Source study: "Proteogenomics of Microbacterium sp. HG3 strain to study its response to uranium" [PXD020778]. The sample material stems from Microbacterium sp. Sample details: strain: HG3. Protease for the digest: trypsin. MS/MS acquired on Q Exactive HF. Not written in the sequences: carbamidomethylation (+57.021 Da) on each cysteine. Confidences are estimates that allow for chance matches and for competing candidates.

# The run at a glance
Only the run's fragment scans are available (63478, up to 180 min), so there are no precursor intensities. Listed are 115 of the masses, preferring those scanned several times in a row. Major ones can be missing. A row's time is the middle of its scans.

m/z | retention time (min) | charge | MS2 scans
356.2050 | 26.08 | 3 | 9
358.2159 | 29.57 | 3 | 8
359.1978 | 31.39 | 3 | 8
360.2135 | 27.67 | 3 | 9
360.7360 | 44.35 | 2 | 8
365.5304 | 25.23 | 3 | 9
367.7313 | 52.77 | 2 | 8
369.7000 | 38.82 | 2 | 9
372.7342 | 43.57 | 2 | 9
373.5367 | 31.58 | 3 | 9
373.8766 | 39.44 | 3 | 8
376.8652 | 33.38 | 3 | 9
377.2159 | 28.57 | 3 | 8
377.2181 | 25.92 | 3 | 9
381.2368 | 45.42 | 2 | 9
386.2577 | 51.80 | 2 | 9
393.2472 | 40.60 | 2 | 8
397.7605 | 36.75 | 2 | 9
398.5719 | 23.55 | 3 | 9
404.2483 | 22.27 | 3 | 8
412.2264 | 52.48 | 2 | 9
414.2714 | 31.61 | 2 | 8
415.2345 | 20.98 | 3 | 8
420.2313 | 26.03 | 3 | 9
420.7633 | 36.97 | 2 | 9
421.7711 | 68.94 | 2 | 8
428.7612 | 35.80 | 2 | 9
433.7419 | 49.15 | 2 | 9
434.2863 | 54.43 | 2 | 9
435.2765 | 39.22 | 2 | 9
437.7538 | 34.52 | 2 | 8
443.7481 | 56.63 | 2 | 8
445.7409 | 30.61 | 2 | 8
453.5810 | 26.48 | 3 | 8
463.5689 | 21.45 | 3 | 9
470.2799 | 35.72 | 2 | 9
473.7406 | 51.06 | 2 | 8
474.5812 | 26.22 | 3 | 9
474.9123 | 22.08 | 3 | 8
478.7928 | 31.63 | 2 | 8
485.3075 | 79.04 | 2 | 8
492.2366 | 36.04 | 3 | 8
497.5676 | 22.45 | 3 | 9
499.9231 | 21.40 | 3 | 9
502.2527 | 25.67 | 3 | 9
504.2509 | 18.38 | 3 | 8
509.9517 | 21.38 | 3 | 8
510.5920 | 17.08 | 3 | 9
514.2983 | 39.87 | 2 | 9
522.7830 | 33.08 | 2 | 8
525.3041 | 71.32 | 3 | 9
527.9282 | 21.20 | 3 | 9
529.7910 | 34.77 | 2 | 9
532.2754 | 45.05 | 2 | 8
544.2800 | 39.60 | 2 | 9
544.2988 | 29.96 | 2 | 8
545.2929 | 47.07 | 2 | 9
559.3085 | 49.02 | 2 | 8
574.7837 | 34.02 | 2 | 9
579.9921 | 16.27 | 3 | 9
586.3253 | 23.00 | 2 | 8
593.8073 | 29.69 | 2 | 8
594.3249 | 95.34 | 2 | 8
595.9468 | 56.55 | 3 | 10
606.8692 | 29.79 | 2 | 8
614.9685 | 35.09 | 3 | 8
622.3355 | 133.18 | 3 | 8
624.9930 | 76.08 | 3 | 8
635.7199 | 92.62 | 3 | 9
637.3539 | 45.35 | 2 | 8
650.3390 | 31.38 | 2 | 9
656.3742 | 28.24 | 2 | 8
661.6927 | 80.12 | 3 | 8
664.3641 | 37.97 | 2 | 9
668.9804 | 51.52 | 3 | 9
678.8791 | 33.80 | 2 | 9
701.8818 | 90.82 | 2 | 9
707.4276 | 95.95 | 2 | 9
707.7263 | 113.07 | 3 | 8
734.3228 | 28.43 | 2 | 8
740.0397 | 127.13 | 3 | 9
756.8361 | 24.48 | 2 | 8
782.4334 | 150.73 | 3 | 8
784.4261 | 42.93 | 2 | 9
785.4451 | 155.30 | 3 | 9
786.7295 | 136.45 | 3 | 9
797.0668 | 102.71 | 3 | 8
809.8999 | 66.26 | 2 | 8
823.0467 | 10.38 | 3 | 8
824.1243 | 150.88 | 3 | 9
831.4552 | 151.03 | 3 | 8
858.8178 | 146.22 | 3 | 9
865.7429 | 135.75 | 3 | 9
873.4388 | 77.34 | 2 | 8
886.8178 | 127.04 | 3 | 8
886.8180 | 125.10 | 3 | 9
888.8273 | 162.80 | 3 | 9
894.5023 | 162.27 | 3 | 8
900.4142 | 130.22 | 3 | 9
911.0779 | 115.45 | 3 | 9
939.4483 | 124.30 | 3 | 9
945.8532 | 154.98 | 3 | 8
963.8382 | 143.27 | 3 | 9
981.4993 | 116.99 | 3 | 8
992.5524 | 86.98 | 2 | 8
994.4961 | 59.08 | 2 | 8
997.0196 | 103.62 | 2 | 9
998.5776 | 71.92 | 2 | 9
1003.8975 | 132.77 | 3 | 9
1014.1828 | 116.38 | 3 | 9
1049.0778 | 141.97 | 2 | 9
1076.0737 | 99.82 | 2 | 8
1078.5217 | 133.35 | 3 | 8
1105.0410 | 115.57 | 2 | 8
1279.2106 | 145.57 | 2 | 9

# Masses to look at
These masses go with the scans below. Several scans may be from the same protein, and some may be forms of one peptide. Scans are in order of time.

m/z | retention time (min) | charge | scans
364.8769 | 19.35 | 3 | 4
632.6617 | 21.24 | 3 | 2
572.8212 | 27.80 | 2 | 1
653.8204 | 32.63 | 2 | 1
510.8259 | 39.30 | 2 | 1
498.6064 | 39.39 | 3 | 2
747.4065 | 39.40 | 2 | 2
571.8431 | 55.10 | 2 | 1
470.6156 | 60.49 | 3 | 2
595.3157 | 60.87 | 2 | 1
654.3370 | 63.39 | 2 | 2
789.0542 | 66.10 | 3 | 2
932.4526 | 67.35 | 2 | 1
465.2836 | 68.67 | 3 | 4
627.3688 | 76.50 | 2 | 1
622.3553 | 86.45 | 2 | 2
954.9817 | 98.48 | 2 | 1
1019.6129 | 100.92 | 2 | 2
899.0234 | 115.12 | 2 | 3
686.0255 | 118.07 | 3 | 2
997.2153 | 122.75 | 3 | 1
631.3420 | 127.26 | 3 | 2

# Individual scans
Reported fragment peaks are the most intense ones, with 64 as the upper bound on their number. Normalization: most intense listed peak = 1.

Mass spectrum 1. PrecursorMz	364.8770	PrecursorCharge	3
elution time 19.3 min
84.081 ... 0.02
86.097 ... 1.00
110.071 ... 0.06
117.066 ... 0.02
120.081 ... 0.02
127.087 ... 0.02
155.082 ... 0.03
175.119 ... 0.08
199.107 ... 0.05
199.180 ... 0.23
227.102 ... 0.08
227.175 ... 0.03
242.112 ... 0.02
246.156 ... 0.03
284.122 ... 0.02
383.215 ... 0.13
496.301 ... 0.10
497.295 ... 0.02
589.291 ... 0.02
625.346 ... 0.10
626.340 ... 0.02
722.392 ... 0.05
Assigned peaks:
y1 +R	175.119
y2 +A	246.156
y3 +H	383.215
y4 +I	496.301
y5 +E	625.346
y6 +P	722.392
b2 +II	227.175
a2	199.180
internal GP-28	127.087
internal GP	155.082
internal PE-28	199.107
internal PE	227.102
internal SGP	242.112
internal GPE	284.122
immonium L/I	86.097
immonium H	110.071
Putative peptide: IISGPEIHAR (prob. 99%)
Source protein: Ribonuclease J (NMQ05_10300, A0ACD4B1R2, Microbacterium maritypicum)

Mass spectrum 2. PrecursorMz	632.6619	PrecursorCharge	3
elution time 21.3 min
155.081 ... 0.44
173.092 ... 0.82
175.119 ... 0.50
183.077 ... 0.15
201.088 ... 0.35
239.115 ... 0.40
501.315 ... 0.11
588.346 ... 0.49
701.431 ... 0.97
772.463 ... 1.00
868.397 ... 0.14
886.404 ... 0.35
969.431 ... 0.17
Assigned peaks:
y1 +R	175.119
y4 +QVV	501.315
y5 +S	588.346
y6 +L	701.431
y7 +A	772.463
b2 +EA	201.088
b9	886.404
b2-18	183.077
b9-18	868.397
b10-18	969.431
a2	173.092
internal TH	239.115
Putative peptide: EASGNGVRDTHALSQVVR (prob. 90%)
Source protein: Ribonuclease J (NMQ05_10300, A0ACD4B1R2, Microbacterium maritypicum)

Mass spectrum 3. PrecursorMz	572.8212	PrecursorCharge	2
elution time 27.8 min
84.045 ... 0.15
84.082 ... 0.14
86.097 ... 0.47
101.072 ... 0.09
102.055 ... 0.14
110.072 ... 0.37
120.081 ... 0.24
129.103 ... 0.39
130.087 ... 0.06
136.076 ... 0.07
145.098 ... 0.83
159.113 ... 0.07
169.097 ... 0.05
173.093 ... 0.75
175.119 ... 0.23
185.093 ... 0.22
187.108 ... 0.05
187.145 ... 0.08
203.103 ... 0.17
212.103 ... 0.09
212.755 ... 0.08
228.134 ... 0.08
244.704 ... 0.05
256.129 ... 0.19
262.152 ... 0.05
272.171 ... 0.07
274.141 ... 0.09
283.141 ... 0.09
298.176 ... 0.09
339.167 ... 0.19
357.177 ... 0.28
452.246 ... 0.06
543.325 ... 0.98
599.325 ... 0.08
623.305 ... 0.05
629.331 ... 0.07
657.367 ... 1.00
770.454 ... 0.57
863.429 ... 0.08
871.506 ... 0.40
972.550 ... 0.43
Assigned peaks:
y1 +R	175.119
y2 +S	262.152
y5 +PAL	543.325
y6 +N	657.367
y7 +I	770.454
y8 +T	871.506
y9 +T	972.550
b2 +TA	173.093
b3 +T	274.141
b3-18	256.129
b4-18	357.177
a2	145.098
internal PA	169.097
internal TT-18	185.093
internal TT	203.103
internal NP	212.103
internal IN	228.134
internal NPA	283.141
immonium L/I	86.097
Putative peptide: TATTINPALSR (prob. 99%)
Source protein: D-ribose pyranase (rbsD, A0AAD3X2L1, Microbacterium maritypicum)

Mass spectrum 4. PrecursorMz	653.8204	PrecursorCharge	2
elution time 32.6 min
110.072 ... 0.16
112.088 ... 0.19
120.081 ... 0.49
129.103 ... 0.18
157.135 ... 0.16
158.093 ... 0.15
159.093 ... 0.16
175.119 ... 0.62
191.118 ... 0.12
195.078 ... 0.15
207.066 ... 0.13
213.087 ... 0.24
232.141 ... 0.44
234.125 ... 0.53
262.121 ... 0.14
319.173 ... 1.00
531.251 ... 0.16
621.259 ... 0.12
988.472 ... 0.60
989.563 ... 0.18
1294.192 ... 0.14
Assigned peaks:
y1 +R	175.119
y3 +GS	319.173
y5 +PD	531.251
b2 +NF	262.121
b8	988.472
y1-17	158.093
a2	234.125
internal PD	213.087
immonium R-17	112.088
immonium F	120.081
immonium W	159.093
Putative peptide: NFWTARPDGSR (prob. 90%)
Source protein: Dehydrogenase (MLI01_16410, A0A4Y4B541, Microbacterium maritypicum)

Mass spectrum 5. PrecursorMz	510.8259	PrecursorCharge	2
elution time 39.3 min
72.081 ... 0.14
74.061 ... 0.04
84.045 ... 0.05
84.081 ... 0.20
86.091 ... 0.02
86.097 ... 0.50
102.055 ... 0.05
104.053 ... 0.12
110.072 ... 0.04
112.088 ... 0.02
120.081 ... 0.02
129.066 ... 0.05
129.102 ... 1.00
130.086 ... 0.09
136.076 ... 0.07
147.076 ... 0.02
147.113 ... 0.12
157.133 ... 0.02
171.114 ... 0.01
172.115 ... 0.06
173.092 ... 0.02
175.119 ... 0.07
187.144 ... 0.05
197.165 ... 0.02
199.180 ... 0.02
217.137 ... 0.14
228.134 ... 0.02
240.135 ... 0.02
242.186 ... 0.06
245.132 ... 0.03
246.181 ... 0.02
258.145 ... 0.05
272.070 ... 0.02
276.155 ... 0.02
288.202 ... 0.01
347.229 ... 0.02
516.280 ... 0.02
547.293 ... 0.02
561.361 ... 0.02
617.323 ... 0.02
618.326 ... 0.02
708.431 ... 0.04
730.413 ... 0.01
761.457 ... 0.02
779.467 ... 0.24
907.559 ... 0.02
Assigned peaks:
y1 +K	147.113
y2 +V	246.181
y3 +T	347.229
y5 +TL	561.361
y6 +F	708.431
y7 +A	779.467
y8 +K	907.559
b2 +IK	242.186
y1-18	129.102
y1-17	130.086
y7-18	761.457
immonium V	72.081
immonium T	74.061
immonium K-17	84.081
immonium L/I	86.097
immonium F	120.081
Putative peptide: IKAFTLTVK (prob. 99%)
Source protein: Ribonuclease J (NMQ05_10300, A0ACD4B1R2, Microbacterium maritypicum)

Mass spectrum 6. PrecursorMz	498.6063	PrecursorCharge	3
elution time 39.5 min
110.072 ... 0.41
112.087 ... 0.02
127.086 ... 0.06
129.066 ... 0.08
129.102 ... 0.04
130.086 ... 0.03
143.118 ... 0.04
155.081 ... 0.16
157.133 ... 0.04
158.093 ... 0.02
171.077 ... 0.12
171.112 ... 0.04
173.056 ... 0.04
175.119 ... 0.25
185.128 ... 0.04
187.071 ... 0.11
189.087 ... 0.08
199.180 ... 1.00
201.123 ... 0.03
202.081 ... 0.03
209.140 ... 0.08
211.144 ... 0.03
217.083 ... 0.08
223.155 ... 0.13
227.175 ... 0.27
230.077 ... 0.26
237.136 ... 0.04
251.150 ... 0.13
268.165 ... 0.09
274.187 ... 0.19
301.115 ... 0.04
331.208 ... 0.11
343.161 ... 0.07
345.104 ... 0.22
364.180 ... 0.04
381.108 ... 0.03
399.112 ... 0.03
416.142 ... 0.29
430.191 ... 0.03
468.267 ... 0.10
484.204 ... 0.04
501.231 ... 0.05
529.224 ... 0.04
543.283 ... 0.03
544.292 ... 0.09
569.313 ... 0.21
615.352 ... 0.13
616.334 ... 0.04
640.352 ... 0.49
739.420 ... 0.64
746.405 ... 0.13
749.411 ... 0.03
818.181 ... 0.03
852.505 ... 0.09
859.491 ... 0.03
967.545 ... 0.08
Assigned peaks:
y1 +R	175.119
y2 +V	274.187
y3 +G	331.208
y4 +H	468.267
y5 +T	569.313
y6 +A	640.352
y7 +V	739.420
y8 +I	852.505
b2 +LL	227.175
y1-17	158.093
a2	199.180
internal VA-28	143.118
internal LA-28	157.133
internal VA	171.112
internal LA	185.128
internal AD	187.071
internal DN-28	202.081
internal DN	230.077
internal ADN	301.115
internal NDI	343.161
internal DND	345.104
internal ADND	416.142
immonium H	110.072
immonium R-17	112.087
Putative peptide: LLADNDIVATHGVR (prob. 99%)

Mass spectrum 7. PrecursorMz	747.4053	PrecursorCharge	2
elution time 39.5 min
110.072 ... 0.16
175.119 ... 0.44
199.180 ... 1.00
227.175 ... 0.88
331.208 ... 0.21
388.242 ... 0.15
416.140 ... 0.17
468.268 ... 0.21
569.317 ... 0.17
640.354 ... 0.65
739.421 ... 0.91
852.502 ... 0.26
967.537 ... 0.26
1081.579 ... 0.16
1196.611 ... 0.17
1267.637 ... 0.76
The same neutral mass as scan 6, in a different charge state and at about the same time. Shared peaks include that scan's b2, y1, y3, y4, y5, y6, y7 and y8.
Assigned peaks:
y1 +R	175.119
y3 +GV	331.208
y4 +H	468.268
y5 +T	569.317
y6 +A	640.354
y7 +V	739.421
y8 +I	852.502
y9 +D	967.537
y10 +N	1081.579
y11 +D	1196.611
y12 +A	1267.637
b2 +LL	227.175
a2	199.180
internal ADND	416.140
immonium H	110.072
Putative peptide: LLADNDIVATHGVR (prob. 99%)

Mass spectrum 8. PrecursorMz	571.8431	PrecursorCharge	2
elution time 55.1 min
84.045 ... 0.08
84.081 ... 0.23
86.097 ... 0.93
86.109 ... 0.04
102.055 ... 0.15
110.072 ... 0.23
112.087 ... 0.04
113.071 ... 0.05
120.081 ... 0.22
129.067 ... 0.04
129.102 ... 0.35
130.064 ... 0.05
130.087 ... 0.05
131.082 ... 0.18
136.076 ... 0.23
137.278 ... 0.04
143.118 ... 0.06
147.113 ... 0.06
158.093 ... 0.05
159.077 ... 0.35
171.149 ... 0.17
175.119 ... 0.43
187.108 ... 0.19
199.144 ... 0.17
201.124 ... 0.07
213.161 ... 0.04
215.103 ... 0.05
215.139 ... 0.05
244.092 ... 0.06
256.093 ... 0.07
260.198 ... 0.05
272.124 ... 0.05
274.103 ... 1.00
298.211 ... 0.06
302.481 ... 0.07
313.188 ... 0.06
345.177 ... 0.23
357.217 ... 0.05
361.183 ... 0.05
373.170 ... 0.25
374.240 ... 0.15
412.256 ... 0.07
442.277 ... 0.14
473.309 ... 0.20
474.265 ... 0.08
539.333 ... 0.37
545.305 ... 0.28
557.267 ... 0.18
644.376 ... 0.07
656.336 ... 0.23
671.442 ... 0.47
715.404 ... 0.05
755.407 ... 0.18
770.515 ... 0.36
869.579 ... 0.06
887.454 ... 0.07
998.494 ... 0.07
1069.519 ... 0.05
Assigned peaks:
y1 +K	147.113
y2 +I	260.198
y3 +N	374.240
y4 +V	473.309
y6 +VV	671.442
y7 +V	770.515
y8 +V	869.579
b2 +TG	159.077
b3 +D	274.103
b4 +V	373.170
y1-18	129.102
y1-17	130.087
y3-17	357.217
b3-18	256.093
a2	131.082
a4	345.177
internal VV-28	171.149
internal DV-28	187.108
internal VV	199.144
internal DV	215.103
internal GDV	272.124
internal VVV	298.211
internal VVN	313.188
internal VVVN	412.256
immonium K-17	84.081
immonium L/I	86.097
Putative peptide: TGDVVVVVNIK (prob. 99%)
Source protein: Dehydrogenase (MLI01_16410, A0A4Y4B541, Microbacterium maritypicum)
Looks chimeric with: GRDVEVVAGDAVAIADR [z=3] - y1 175.119, y3 361.183, y4 474.265, y5 545.305, b5 557.267, y6 644.376, b6 656.336, y7 715.404, b7 755.407, y9 887.454, b10 998.494

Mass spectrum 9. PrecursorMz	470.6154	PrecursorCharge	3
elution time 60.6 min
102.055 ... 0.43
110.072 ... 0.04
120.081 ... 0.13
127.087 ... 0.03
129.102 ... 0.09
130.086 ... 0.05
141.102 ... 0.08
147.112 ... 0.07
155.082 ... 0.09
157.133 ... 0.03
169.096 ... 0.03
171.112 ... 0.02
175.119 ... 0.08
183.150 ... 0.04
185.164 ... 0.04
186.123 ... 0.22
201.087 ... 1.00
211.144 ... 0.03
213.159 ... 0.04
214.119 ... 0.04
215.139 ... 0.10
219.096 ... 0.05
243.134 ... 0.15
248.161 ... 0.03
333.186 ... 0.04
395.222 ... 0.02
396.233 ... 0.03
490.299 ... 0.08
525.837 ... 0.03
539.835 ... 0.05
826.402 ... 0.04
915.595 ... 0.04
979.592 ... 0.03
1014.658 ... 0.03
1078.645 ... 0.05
Assigned peaks:
y2 +EA	219.096
b8	979.592
b8^2	490.299
b9 +V	1078.645
b9^2	539.835
y2-18	201.087
b8-64	915.595
b9-64	1014.658
immonium E	102.055
Putative peptide: RRPM[Oxidation]IVPLVIEA (prob. 90%)
Source protein: Ribonuclease J (NMQ05_10300, A0ACD4B1R2, Microbacterium maritypicum)

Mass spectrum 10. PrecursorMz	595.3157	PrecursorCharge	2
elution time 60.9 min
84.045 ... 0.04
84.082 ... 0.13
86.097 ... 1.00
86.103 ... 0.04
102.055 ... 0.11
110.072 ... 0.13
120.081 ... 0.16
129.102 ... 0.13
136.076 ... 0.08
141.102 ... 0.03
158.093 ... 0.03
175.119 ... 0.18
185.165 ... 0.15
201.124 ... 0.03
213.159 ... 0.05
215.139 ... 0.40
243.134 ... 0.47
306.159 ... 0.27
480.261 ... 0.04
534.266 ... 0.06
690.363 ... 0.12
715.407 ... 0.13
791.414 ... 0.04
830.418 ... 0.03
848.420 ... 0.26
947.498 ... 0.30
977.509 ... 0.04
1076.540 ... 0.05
Assigned peaks:
y1 +R	175.119
y2 +M	306.159
y4 +ID	534.266
y6 +GV	690.363
y7 +T	791.414
y8 +G	848.420
y9 +V	947.498
y10 +E	1076.540
b2 +IE	243.134
y1-17	158.093
y8-18	830.418
a2	215.139
internal VI-28	185.165
internal VI	213.159
immonium E-18	84.045
immonium L/I	86.097
immonium E	102.055
Putative peptide: IEVGTGVIDMR (prob. 99%)
Source protein: Alkanal monooxygenase (MLI01_01810, A0A4Y4B109, Microbacterium maritypicum)

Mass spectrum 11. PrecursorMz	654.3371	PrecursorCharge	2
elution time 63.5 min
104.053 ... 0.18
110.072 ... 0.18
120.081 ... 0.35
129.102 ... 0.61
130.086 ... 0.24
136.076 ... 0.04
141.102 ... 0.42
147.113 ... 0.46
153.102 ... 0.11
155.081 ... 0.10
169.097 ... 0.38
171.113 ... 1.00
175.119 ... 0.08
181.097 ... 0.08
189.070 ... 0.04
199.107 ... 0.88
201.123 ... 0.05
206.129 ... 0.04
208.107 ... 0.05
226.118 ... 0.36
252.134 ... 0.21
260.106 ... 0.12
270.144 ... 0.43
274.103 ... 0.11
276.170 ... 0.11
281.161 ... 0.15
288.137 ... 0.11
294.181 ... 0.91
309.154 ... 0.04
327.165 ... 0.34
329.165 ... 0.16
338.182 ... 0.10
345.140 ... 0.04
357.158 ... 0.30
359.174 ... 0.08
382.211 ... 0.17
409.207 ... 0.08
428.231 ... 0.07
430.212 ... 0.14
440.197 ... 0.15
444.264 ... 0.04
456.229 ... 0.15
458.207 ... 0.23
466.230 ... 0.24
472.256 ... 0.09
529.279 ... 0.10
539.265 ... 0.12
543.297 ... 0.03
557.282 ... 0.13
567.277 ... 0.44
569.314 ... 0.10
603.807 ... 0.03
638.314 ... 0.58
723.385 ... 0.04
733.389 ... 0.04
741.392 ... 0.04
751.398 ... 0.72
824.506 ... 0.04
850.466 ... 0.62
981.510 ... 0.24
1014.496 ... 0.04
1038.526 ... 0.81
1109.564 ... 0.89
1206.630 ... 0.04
Assigned peaks:
y1 +K	147.113
y2 +F	294.181
y3 +D	409.207
y4 +G	466.230
y5 +T	567.277
y6 +A	638.314
y7 +L	751.398
y8 +V	850.466
y9 +M	981.510
y10 +G	1038.526
y11 +A	1109.564
y12^2 +P	603.807
b2 +TP	199.107
b3 +A	270.144
b4 +G	327.165
b5 +M	458.207
b8 +VLA	741.392
b11 +TGD	1014.496
y1-18	129.102
y1-17	130.086
y2-18	276.170
y7-18	733.389
b2-18	181.097
b3-18	252.134
b4-18	309.154
b5-18	440.197
b6-18	539.265
b8-18	723.385
a2	171.113
a5	430.212
internal PA-28	141.102
internal PA	169.097
internal GM	189.070
internal PAG	226.118
internal AGM	260.106
internal TGD	274.103
internal GMV	288.137
internal ATGD	345.140
internal PAGM	357.158
internal AGMV	359.174
internal PAGMV	456.229
internal PAGMVL	569.314
immonium M	104.053
immonium F	120.081
Putative peptide: TPAGMVLATGDFK (prob. 99%)
Source protein: Ribonuclease J (NMQ05_10300, A0ACD4B1R2, Microbacterium maritypicum)

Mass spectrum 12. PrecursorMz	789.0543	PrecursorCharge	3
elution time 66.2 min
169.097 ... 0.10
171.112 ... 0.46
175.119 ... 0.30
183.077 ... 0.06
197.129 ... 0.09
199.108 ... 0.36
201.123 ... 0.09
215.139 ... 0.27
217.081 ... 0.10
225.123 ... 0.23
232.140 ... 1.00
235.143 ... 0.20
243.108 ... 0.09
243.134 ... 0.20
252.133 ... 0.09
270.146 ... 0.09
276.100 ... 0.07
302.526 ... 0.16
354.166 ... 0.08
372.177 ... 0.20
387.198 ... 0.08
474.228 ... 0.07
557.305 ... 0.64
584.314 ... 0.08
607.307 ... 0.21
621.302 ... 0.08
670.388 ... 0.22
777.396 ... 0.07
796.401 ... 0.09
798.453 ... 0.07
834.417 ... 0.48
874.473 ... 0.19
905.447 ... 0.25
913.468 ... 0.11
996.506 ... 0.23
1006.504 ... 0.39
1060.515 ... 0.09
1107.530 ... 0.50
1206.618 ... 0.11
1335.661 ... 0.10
Assigned peaks:
y1 +R	175.119
y2 +G	232.140
y5 +PLD	557.305
y6 +L	670.388
y7 +Q	798.453
y8 +D	913.468
y9 +M[Oxidation]	1060.515
y11 +FK	1335.661
b2 +TP	199.108
b3 +A	270.146
y9-64	996.506
b3-18	252.133
a2	171.112
internal PA	169.097
internal AGM[Oxidation]	276.100
Putative peptide: TPAGM[Oxidation]VLATGDFKM[Oxidation]DQLPLDGR (prob. 90%)
Source protein: Ribonuclease J (NMQ05_10300, A0ACD4B1R2, Microbacterium maritypicum)

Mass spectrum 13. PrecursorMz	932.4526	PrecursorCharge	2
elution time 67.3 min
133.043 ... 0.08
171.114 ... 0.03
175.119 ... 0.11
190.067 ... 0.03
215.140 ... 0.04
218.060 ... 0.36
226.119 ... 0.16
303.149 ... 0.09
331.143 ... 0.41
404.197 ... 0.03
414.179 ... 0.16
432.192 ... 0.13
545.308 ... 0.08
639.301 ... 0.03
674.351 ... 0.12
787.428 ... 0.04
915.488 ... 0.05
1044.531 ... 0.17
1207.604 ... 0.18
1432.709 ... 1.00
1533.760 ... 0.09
Assigned peaks:
y1 +R	175.119
y4 +ELQ	545.308
y5 +E	674.351
y6 +L	787.428
y7 +Q	915.488
y8 +E	1044.531
y9 +Y	1207.604
y11 +PQ	1432.709
y12 +T	1533.760
b2 +CG	218.060
b3 +L	331.143
b4 +T	432.192
b4-18	414.179
b6-18	639.301
a1	133.043
a2	190.067
a3	303.149
a4	404.197
internal GL	171.114
internal LT	215.140
internal PQ	226.119
Putative peptide: CGLTPQYEQLEELQR (prob. 99%)
Source protein: Glutathione peroxidase (NMQ05_07955, A0ACD4BAW9, Microbacterium maritypicum)

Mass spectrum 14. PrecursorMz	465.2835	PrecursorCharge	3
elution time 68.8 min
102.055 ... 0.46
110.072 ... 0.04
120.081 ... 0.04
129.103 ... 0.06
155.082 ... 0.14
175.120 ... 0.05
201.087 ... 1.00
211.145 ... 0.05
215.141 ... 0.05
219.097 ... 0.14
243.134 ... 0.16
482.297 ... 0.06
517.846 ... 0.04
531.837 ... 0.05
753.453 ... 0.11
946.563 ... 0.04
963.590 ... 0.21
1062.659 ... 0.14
Against scan 9, the neutral mass is about 16.00 Da lighter. The peaks in common include that scan's y2. Shifted by that mass, divided by the ion's charge: that scan's b8 to 963.590, b8^2 to 482.297, b9 to 1062.659, b9^2 to 531.837.
Assigned peaks:
y2 +EA	219.097
b6	753.453
b8 +PL	963.590
b8^2	482.297
b9 +V	1062.659
b9^2	531.837
y2-18	201.087
b8-17	946.563
internal PL	211.145
internal IE-28	215.141
internal IE	243.134
immonium E	102.055
Putative peptide: RRPMIVPLVIEA (prob. 90%)
Source protein: Ribonuclease J (NMQ05_10300, A0ACD4B1R2, Microbacterium maritypicum)

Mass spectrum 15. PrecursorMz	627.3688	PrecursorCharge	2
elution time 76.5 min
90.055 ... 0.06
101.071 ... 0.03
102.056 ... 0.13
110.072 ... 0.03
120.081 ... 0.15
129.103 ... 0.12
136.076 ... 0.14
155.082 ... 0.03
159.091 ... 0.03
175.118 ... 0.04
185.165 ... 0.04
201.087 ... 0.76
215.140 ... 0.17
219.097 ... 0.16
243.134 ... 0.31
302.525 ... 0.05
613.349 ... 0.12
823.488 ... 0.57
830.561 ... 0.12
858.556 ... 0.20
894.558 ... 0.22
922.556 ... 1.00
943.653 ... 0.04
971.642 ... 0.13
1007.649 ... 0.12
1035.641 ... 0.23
Compared with scan 9, the neutral mass is about 156.10 Da lighter. Shared peaks include scan 9's y2. Shifted by that mass: that scan's b8 to 823.488 (b7 here), b9 to 922.556 (b8 here).
Assigned peaks:
y1 +A	90.055
y2 +E	219.097
b5	613.349
b7 +PL	823.488
b8 +V	922.556
b9 +I	1035.641
y2-18	201.087
b8-64	858.556
b9-64	971.642
a8	894.558
a9	1007.649
internal IE-28	215.140
internal IE	243.134
immonium E	102.056
Putative peptide: RPM[Oxidation]IVPLVIEA (prob. 99%)
Source protein: Ribonuclease J (NMQ05_10300, A0ACD4B1R2, Microbacterium maritypicum)

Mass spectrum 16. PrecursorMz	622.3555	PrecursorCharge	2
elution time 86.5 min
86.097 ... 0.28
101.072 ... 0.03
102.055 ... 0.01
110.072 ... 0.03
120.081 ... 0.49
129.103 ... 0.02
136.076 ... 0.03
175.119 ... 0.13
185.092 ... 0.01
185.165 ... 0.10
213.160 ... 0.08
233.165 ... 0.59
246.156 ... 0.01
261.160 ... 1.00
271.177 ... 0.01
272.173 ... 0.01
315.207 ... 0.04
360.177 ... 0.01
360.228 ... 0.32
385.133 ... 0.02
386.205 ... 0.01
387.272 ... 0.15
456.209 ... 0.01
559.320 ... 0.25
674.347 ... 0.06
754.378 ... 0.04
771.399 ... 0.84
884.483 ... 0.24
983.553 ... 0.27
Assigned peaks:
y1 +R	175.119
y3 +VL	387.272
y5 +GD	559.320
y6 +D	674.347
y7 +P	771.399
y7^2	386.205
y8 +L	884.483
y9 +V	983.553
b2 +FL	261.160
b3 +V	360.228
y2-17	271.177
y7-17	754.378
a2	233.165
internal LV-28	185.165
internal LV	213.160
internal PDGD	385.133
immonium L/I	86.097
immonium F	120.081
Putative peptide: FLVLPDGDVLR (prob. 99%)
Source protein: Glutathione peroxidase (NMQ05_07955, A0ACD4BAW9, Microbacterium maritypicum)

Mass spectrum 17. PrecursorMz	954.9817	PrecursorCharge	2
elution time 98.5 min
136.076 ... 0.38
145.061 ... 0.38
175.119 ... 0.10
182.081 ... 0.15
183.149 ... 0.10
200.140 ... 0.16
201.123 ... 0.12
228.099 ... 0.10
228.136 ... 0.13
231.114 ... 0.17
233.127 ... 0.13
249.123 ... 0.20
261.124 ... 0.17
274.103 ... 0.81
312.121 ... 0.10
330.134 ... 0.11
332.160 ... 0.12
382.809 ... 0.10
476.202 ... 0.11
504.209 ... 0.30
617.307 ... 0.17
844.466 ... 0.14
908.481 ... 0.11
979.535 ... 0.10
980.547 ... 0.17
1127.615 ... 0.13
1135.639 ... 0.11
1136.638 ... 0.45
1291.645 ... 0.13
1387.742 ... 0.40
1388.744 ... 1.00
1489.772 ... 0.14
Assigned peaks:
y1 +Y	182.081
y6	617.307
y11	1127.615
y13 +PY	1387.742
b2 +SG	145.061
b3 +E	274.103
b5-18	504.209
internal AGV	228.136
internal PYA	332.160
immonium Y	136.076
Putative peptide: SGEFTPYANVILHAGVAY (prob. 90%)
Source protein: D-ribose pyranase (rbsD, A0AAD3X2L1, Microbacterium maritypicum)

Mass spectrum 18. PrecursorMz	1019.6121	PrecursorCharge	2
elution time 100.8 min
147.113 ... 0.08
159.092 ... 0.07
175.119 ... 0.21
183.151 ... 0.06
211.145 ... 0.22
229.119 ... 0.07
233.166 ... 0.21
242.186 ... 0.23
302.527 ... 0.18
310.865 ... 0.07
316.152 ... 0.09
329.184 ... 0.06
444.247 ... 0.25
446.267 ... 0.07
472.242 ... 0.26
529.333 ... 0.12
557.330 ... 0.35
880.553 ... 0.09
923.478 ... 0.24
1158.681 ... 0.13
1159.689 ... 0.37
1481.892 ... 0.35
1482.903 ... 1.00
Assigned peaks:
y1 +K	147.113
y4 +VEA	446.267
y12	1158.681
y15 +PLI	1481.892
b2 +LK	242.186
b4 +SD	444.247
b5 +I	557.330
b8 +PLI	880.553
y3-18	329.184
a5	529.333
internal SDI	316.152
Putative peptide: LKSDIPLIGSGLTLALVEAK (prob. 90%)
Source protein: Ribonuclease J (NMQ05_10300, A0ACD4B1R2, Microbacterium maritypicum)

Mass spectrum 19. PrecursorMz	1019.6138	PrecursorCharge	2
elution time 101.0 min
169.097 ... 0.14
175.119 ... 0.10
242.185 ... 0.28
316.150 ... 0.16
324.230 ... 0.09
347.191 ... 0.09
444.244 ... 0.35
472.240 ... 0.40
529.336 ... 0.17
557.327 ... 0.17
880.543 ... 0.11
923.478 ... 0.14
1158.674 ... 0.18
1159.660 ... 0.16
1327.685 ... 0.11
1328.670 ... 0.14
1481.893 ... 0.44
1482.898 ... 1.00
Same precursor as scan 18 and at about the same time. Shared peaks include that scan's b2, b4, b5, b8, y12 and y15.
Assigned peaks:
y3 +EAK	347.191
y12	1158.674
y15 +PLI	1481.893
b2 +LK	242.185
b4 +SD	444.244
b5 +I	557.327
b8 +PLI	880.543
a5	529.336
internal SDI	316.150
internal IPL	324.230
Putative peptide: LKSDIPLIGSGLTLALVEAK (prob. 90%)
Source protein: Ribonuclease J (NMQ05_10300, A0ACD4B1R2, Microbacterium maritypicum)

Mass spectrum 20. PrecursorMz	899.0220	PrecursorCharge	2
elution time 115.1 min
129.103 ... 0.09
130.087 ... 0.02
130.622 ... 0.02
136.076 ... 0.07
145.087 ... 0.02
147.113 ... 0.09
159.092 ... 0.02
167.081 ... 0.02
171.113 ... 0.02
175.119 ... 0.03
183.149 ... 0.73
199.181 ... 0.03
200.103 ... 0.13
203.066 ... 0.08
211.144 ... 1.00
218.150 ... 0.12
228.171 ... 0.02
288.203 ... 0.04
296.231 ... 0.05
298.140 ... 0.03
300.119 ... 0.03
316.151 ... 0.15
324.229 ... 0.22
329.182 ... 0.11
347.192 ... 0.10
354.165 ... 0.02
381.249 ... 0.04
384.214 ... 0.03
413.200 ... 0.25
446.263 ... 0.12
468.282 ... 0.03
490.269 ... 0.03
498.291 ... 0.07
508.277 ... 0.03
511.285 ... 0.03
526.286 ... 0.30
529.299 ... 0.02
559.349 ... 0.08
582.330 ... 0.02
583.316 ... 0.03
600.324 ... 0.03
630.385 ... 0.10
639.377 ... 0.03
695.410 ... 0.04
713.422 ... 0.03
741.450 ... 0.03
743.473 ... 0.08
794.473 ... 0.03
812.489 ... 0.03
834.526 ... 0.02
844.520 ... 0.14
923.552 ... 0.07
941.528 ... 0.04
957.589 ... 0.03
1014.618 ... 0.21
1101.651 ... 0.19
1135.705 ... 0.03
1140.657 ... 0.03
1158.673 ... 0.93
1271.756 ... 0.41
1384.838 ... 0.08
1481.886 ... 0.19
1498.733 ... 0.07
Compared with scan 18, the neutral mass is about 241.18 Da lighter. The peaks in common include that scan's y1, y4, y12 and y15. Shifted by that mass: scan 18's b4 to 203.066 (b2 here), b5 to 316.151 (b3 here), b8 to 639.377 (b6 here).
Assigned peaks:
y1 +K	147.113
y2 +A	218.150
y3 +E	347.192
y4 +V	446.263
y5 +L	559.349
y6 +A	630.385
y7 +L	743.473
y8 +T	844.520
y9 +L	957.589
y10 +G	1014.618
y11 +S	1101.651
y12 +G	1158.673
y13 +I	1271.756
y14 +L	1384.838
y15 +P	1481.886
y15^2	741.450
b2 +SD	203.066
b3 +I	316.151
b4 +P	413.200
b5 +L	526.286
b6 +I	639.377
y1-18	129.103
y1-17	130.087
y3-18	329.182
y12-18	1140.657
b3-18	298.140
b5-18	508.277
a5	498.291
internal IG	171.113
internal IP-28	183.149
internal IP	211.144
internal IPL	324.229
internal PLIG	381.249
internal PLIGS	468.282
Putative peptide: SDIPLIGSGLTLALVEAK (prob. 99%)
Source protein: Ribonuclease J (NMQ05_10300, A0ACD4B1R2, Microbacterium maritypicum)

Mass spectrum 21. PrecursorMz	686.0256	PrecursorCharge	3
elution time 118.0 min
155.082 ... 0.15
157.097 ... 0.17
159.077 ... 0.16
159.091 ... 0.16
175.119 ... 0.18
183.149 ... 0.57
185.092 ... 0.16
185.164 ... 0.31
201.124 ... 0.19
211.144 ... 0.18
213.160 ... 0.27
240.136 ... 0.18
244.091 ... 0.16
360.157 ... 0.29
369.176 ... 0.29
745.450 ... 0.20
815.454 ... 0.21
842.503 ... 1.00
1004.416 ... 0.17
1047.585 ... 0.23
Assigned peaks:
y7	745.450
y8 +P	842.503
b2 +LS	201.124
b9	1004.416
internal PFD	360.157
Putative peptide: LSSNENPFDPLPSVLDALK (prob. 60%)

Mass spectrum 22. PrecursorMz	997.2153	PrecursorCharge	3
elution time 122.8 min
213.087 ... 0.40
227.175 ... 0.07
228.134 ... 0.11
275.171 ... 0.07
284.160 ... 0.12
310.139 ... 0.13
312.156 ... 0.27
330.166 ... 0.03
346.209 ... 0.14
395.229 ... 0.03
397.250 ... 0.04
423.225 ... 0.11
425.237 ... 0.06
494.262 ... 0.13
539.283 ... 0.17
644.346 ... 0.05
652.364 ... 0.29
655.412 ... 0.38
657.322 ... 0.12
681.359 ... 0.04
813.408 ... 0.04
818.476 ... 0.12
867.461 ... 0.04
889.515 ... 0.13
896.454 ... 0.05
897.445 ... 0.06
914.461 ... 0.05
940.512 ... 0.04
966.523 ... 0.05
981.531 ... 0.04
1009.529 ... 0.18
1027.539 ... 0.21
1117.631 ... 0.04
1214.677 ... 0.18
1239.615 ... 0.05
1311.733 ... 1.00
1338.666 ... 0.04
Assigned peaks:
y3 +AGK	275.171
y4 +A	346.209
y7 +PLV	655.412
y8 +Y	818.476
y9 +A	889.515
y11 +DI	1117.631
y12 +P	1214.677
y13 +P	1311.733
b2 +IL	227.175
b8	813.408
b9 +T	914.461
b10 +L	1027.539
b12 +PD	1239.615
b4-17	425.237
b7-17	681.359
b9-18	896.454
b10-18	1009.529
internal PD	213.087
internal LN	228.134
internal PPD	310.139
internal PDV	312.156
internal DTL	330.166
internal LPPD	423.225
internal PPDIA	494.262
internal PDVLN	539.283
internal PDVLNL	652.364
internal PPDIAY	657.322
Putative peptide: ILSQANADTLPDVLNLPPDIAYPLVAAGK (prob. 99%)

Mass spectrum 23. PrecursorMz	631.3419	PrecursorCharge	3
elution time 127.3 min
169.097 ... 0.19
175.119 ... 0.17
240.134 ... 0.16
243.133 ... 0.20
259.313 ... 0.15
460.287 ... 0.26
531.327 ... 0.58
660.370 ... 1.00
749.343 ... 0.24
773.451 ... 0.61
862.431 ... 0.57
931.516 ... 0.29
Assigned peaks:
y1 +R	175.119
y4 +ALT	460.287
y5 +A	531.327
y6 +E	660.370
y7 +I	773.451
y9 +SA	931.516
b2 +[Gln->pyro-Glu]-QK	240.134
b3^2 +P	169.097
b7	749.343
b8 +I	862.431
internal EI	243.133
Putative peptide: [Gln->pyro-Glu]-QKPDAPEIVSAIEAALTR (prob. 99%)
Source protein: Glutathione peroxidase (NMQ05_07955, A0ACD4BAW9, Microbacterium maritypicum)

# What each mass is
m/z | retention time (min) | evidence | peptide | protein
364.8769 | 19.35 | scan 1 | IISGPEIHAR | Ribonuclease J (A0ACD4B1R2)
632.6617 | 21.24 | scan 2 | EASGNGVRDTHALSQVVR | Ribonuclease J (A0ACD4B1R2)
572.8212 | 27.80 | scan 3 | TATTINPALSR | rbsD
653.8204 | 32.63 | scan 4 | NFWTARPDGSR | Dehydrogenase (A0A4Y4B541)
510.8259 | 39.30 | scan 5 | IKAFTLTVK | Ribonuclease J (A0ACD4B1R2)
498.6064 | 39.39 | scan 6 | LLADNDIVATHGVR | -
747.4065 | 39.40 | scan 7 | LLADNDIVATHGVR | -
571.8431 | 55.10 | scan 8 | TGDVVVVVNIK | Dehydrogenase (A0A4Y4B541)
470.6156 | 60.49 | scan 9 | RRPM[Oxidation]IVPLVIEA | Ribonuclease J (A0ACD4B1R2)
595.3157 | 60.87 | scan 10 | IEVGTGVIDMR | Alkanal monooxygenase (A0A4Y4B109)
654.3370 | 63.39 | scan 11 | TPAGMVLATGDFK | Ribonuclease J (A0ACD4B1R2)
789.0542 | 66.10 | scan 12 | TPAGM[Oxidation]VLATGDFKM[Oxidation]DQLPLDGR | Ribonuclease J (A0ACD4B1R2)
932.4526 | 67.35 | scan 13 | CGLTPQYEQLEELQR | Glutathione peroxidase (A0ACD4BAW9)
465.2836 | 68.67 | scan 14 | RRPMIVPLVIEA | Ribonuclease J (A0ACD4B1R2)
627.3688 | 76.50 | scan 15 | RPM[Oxidation]IVPLVIEA | Ribonuclease J (A0ACD4B1R2)
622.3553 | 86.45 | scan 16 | FLVLPDGDVLR | Glutathione peroxidase (A0ACD4BAW9)
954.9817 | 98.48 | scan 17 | SGEFTPYANVILHAGVAY | rbsD
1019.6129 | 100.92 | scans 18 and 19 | LKSDIPLIGSGLTLALVEAK | Ribonuclease J (A0ACD4B1R2)
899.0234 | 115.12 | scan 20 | SDIPLIGSGLTLALVEAK | Ribonuclease J (A0ACD4B1R2)
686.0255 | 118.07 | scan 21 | LSSNENPFDPLPSVLDALK (uncertain) | -
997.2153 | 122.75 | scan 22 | ILSQANADTLPDVLNLPPDIAYPLVAAGK | -
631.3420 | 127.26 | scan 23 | [Gln->pyro-Glu]-QKPDAPEIVSAIEAALTR | Glutathione peroxidase (A0ACD4BAW9)

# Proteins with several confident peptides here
- Scans 1, 2, 5, 9, 11, 12, 14, 15, 18, 19 and 20: 9 peptides of Ribonuclease J (NMQ05_10300, A0ACD4B1R2, Microbacterium maritypicum). These scans cover residues 96-115, 121-129, 160-181, 486-495, 517-534 and 547-558 of its 558 residues.
- Scans 3 and 17: 2 peptides of D-ribose pyranase (rbsD, A0AAD3X2L1, Microbacterium maritypicum). These scans cover residues 4-14 and 117-134 of its 134 residues.
- Scans 4 and 8: 2 peptides of Dehydrogenase (MLI01_16410, A0A4Y4B541, Microbacterium maritypicum). These scans cover residues 43-53 and 108-118 of its 158 residues.
- Scans 13, 16 and 23: 3 peptides of Glutathione peroxidase (NMQ05_07955, A0ACD4BAW9, Microbacterium maritypicum). These scans cover residues 38-52, 132-142 and 147-164 of its 164 residues.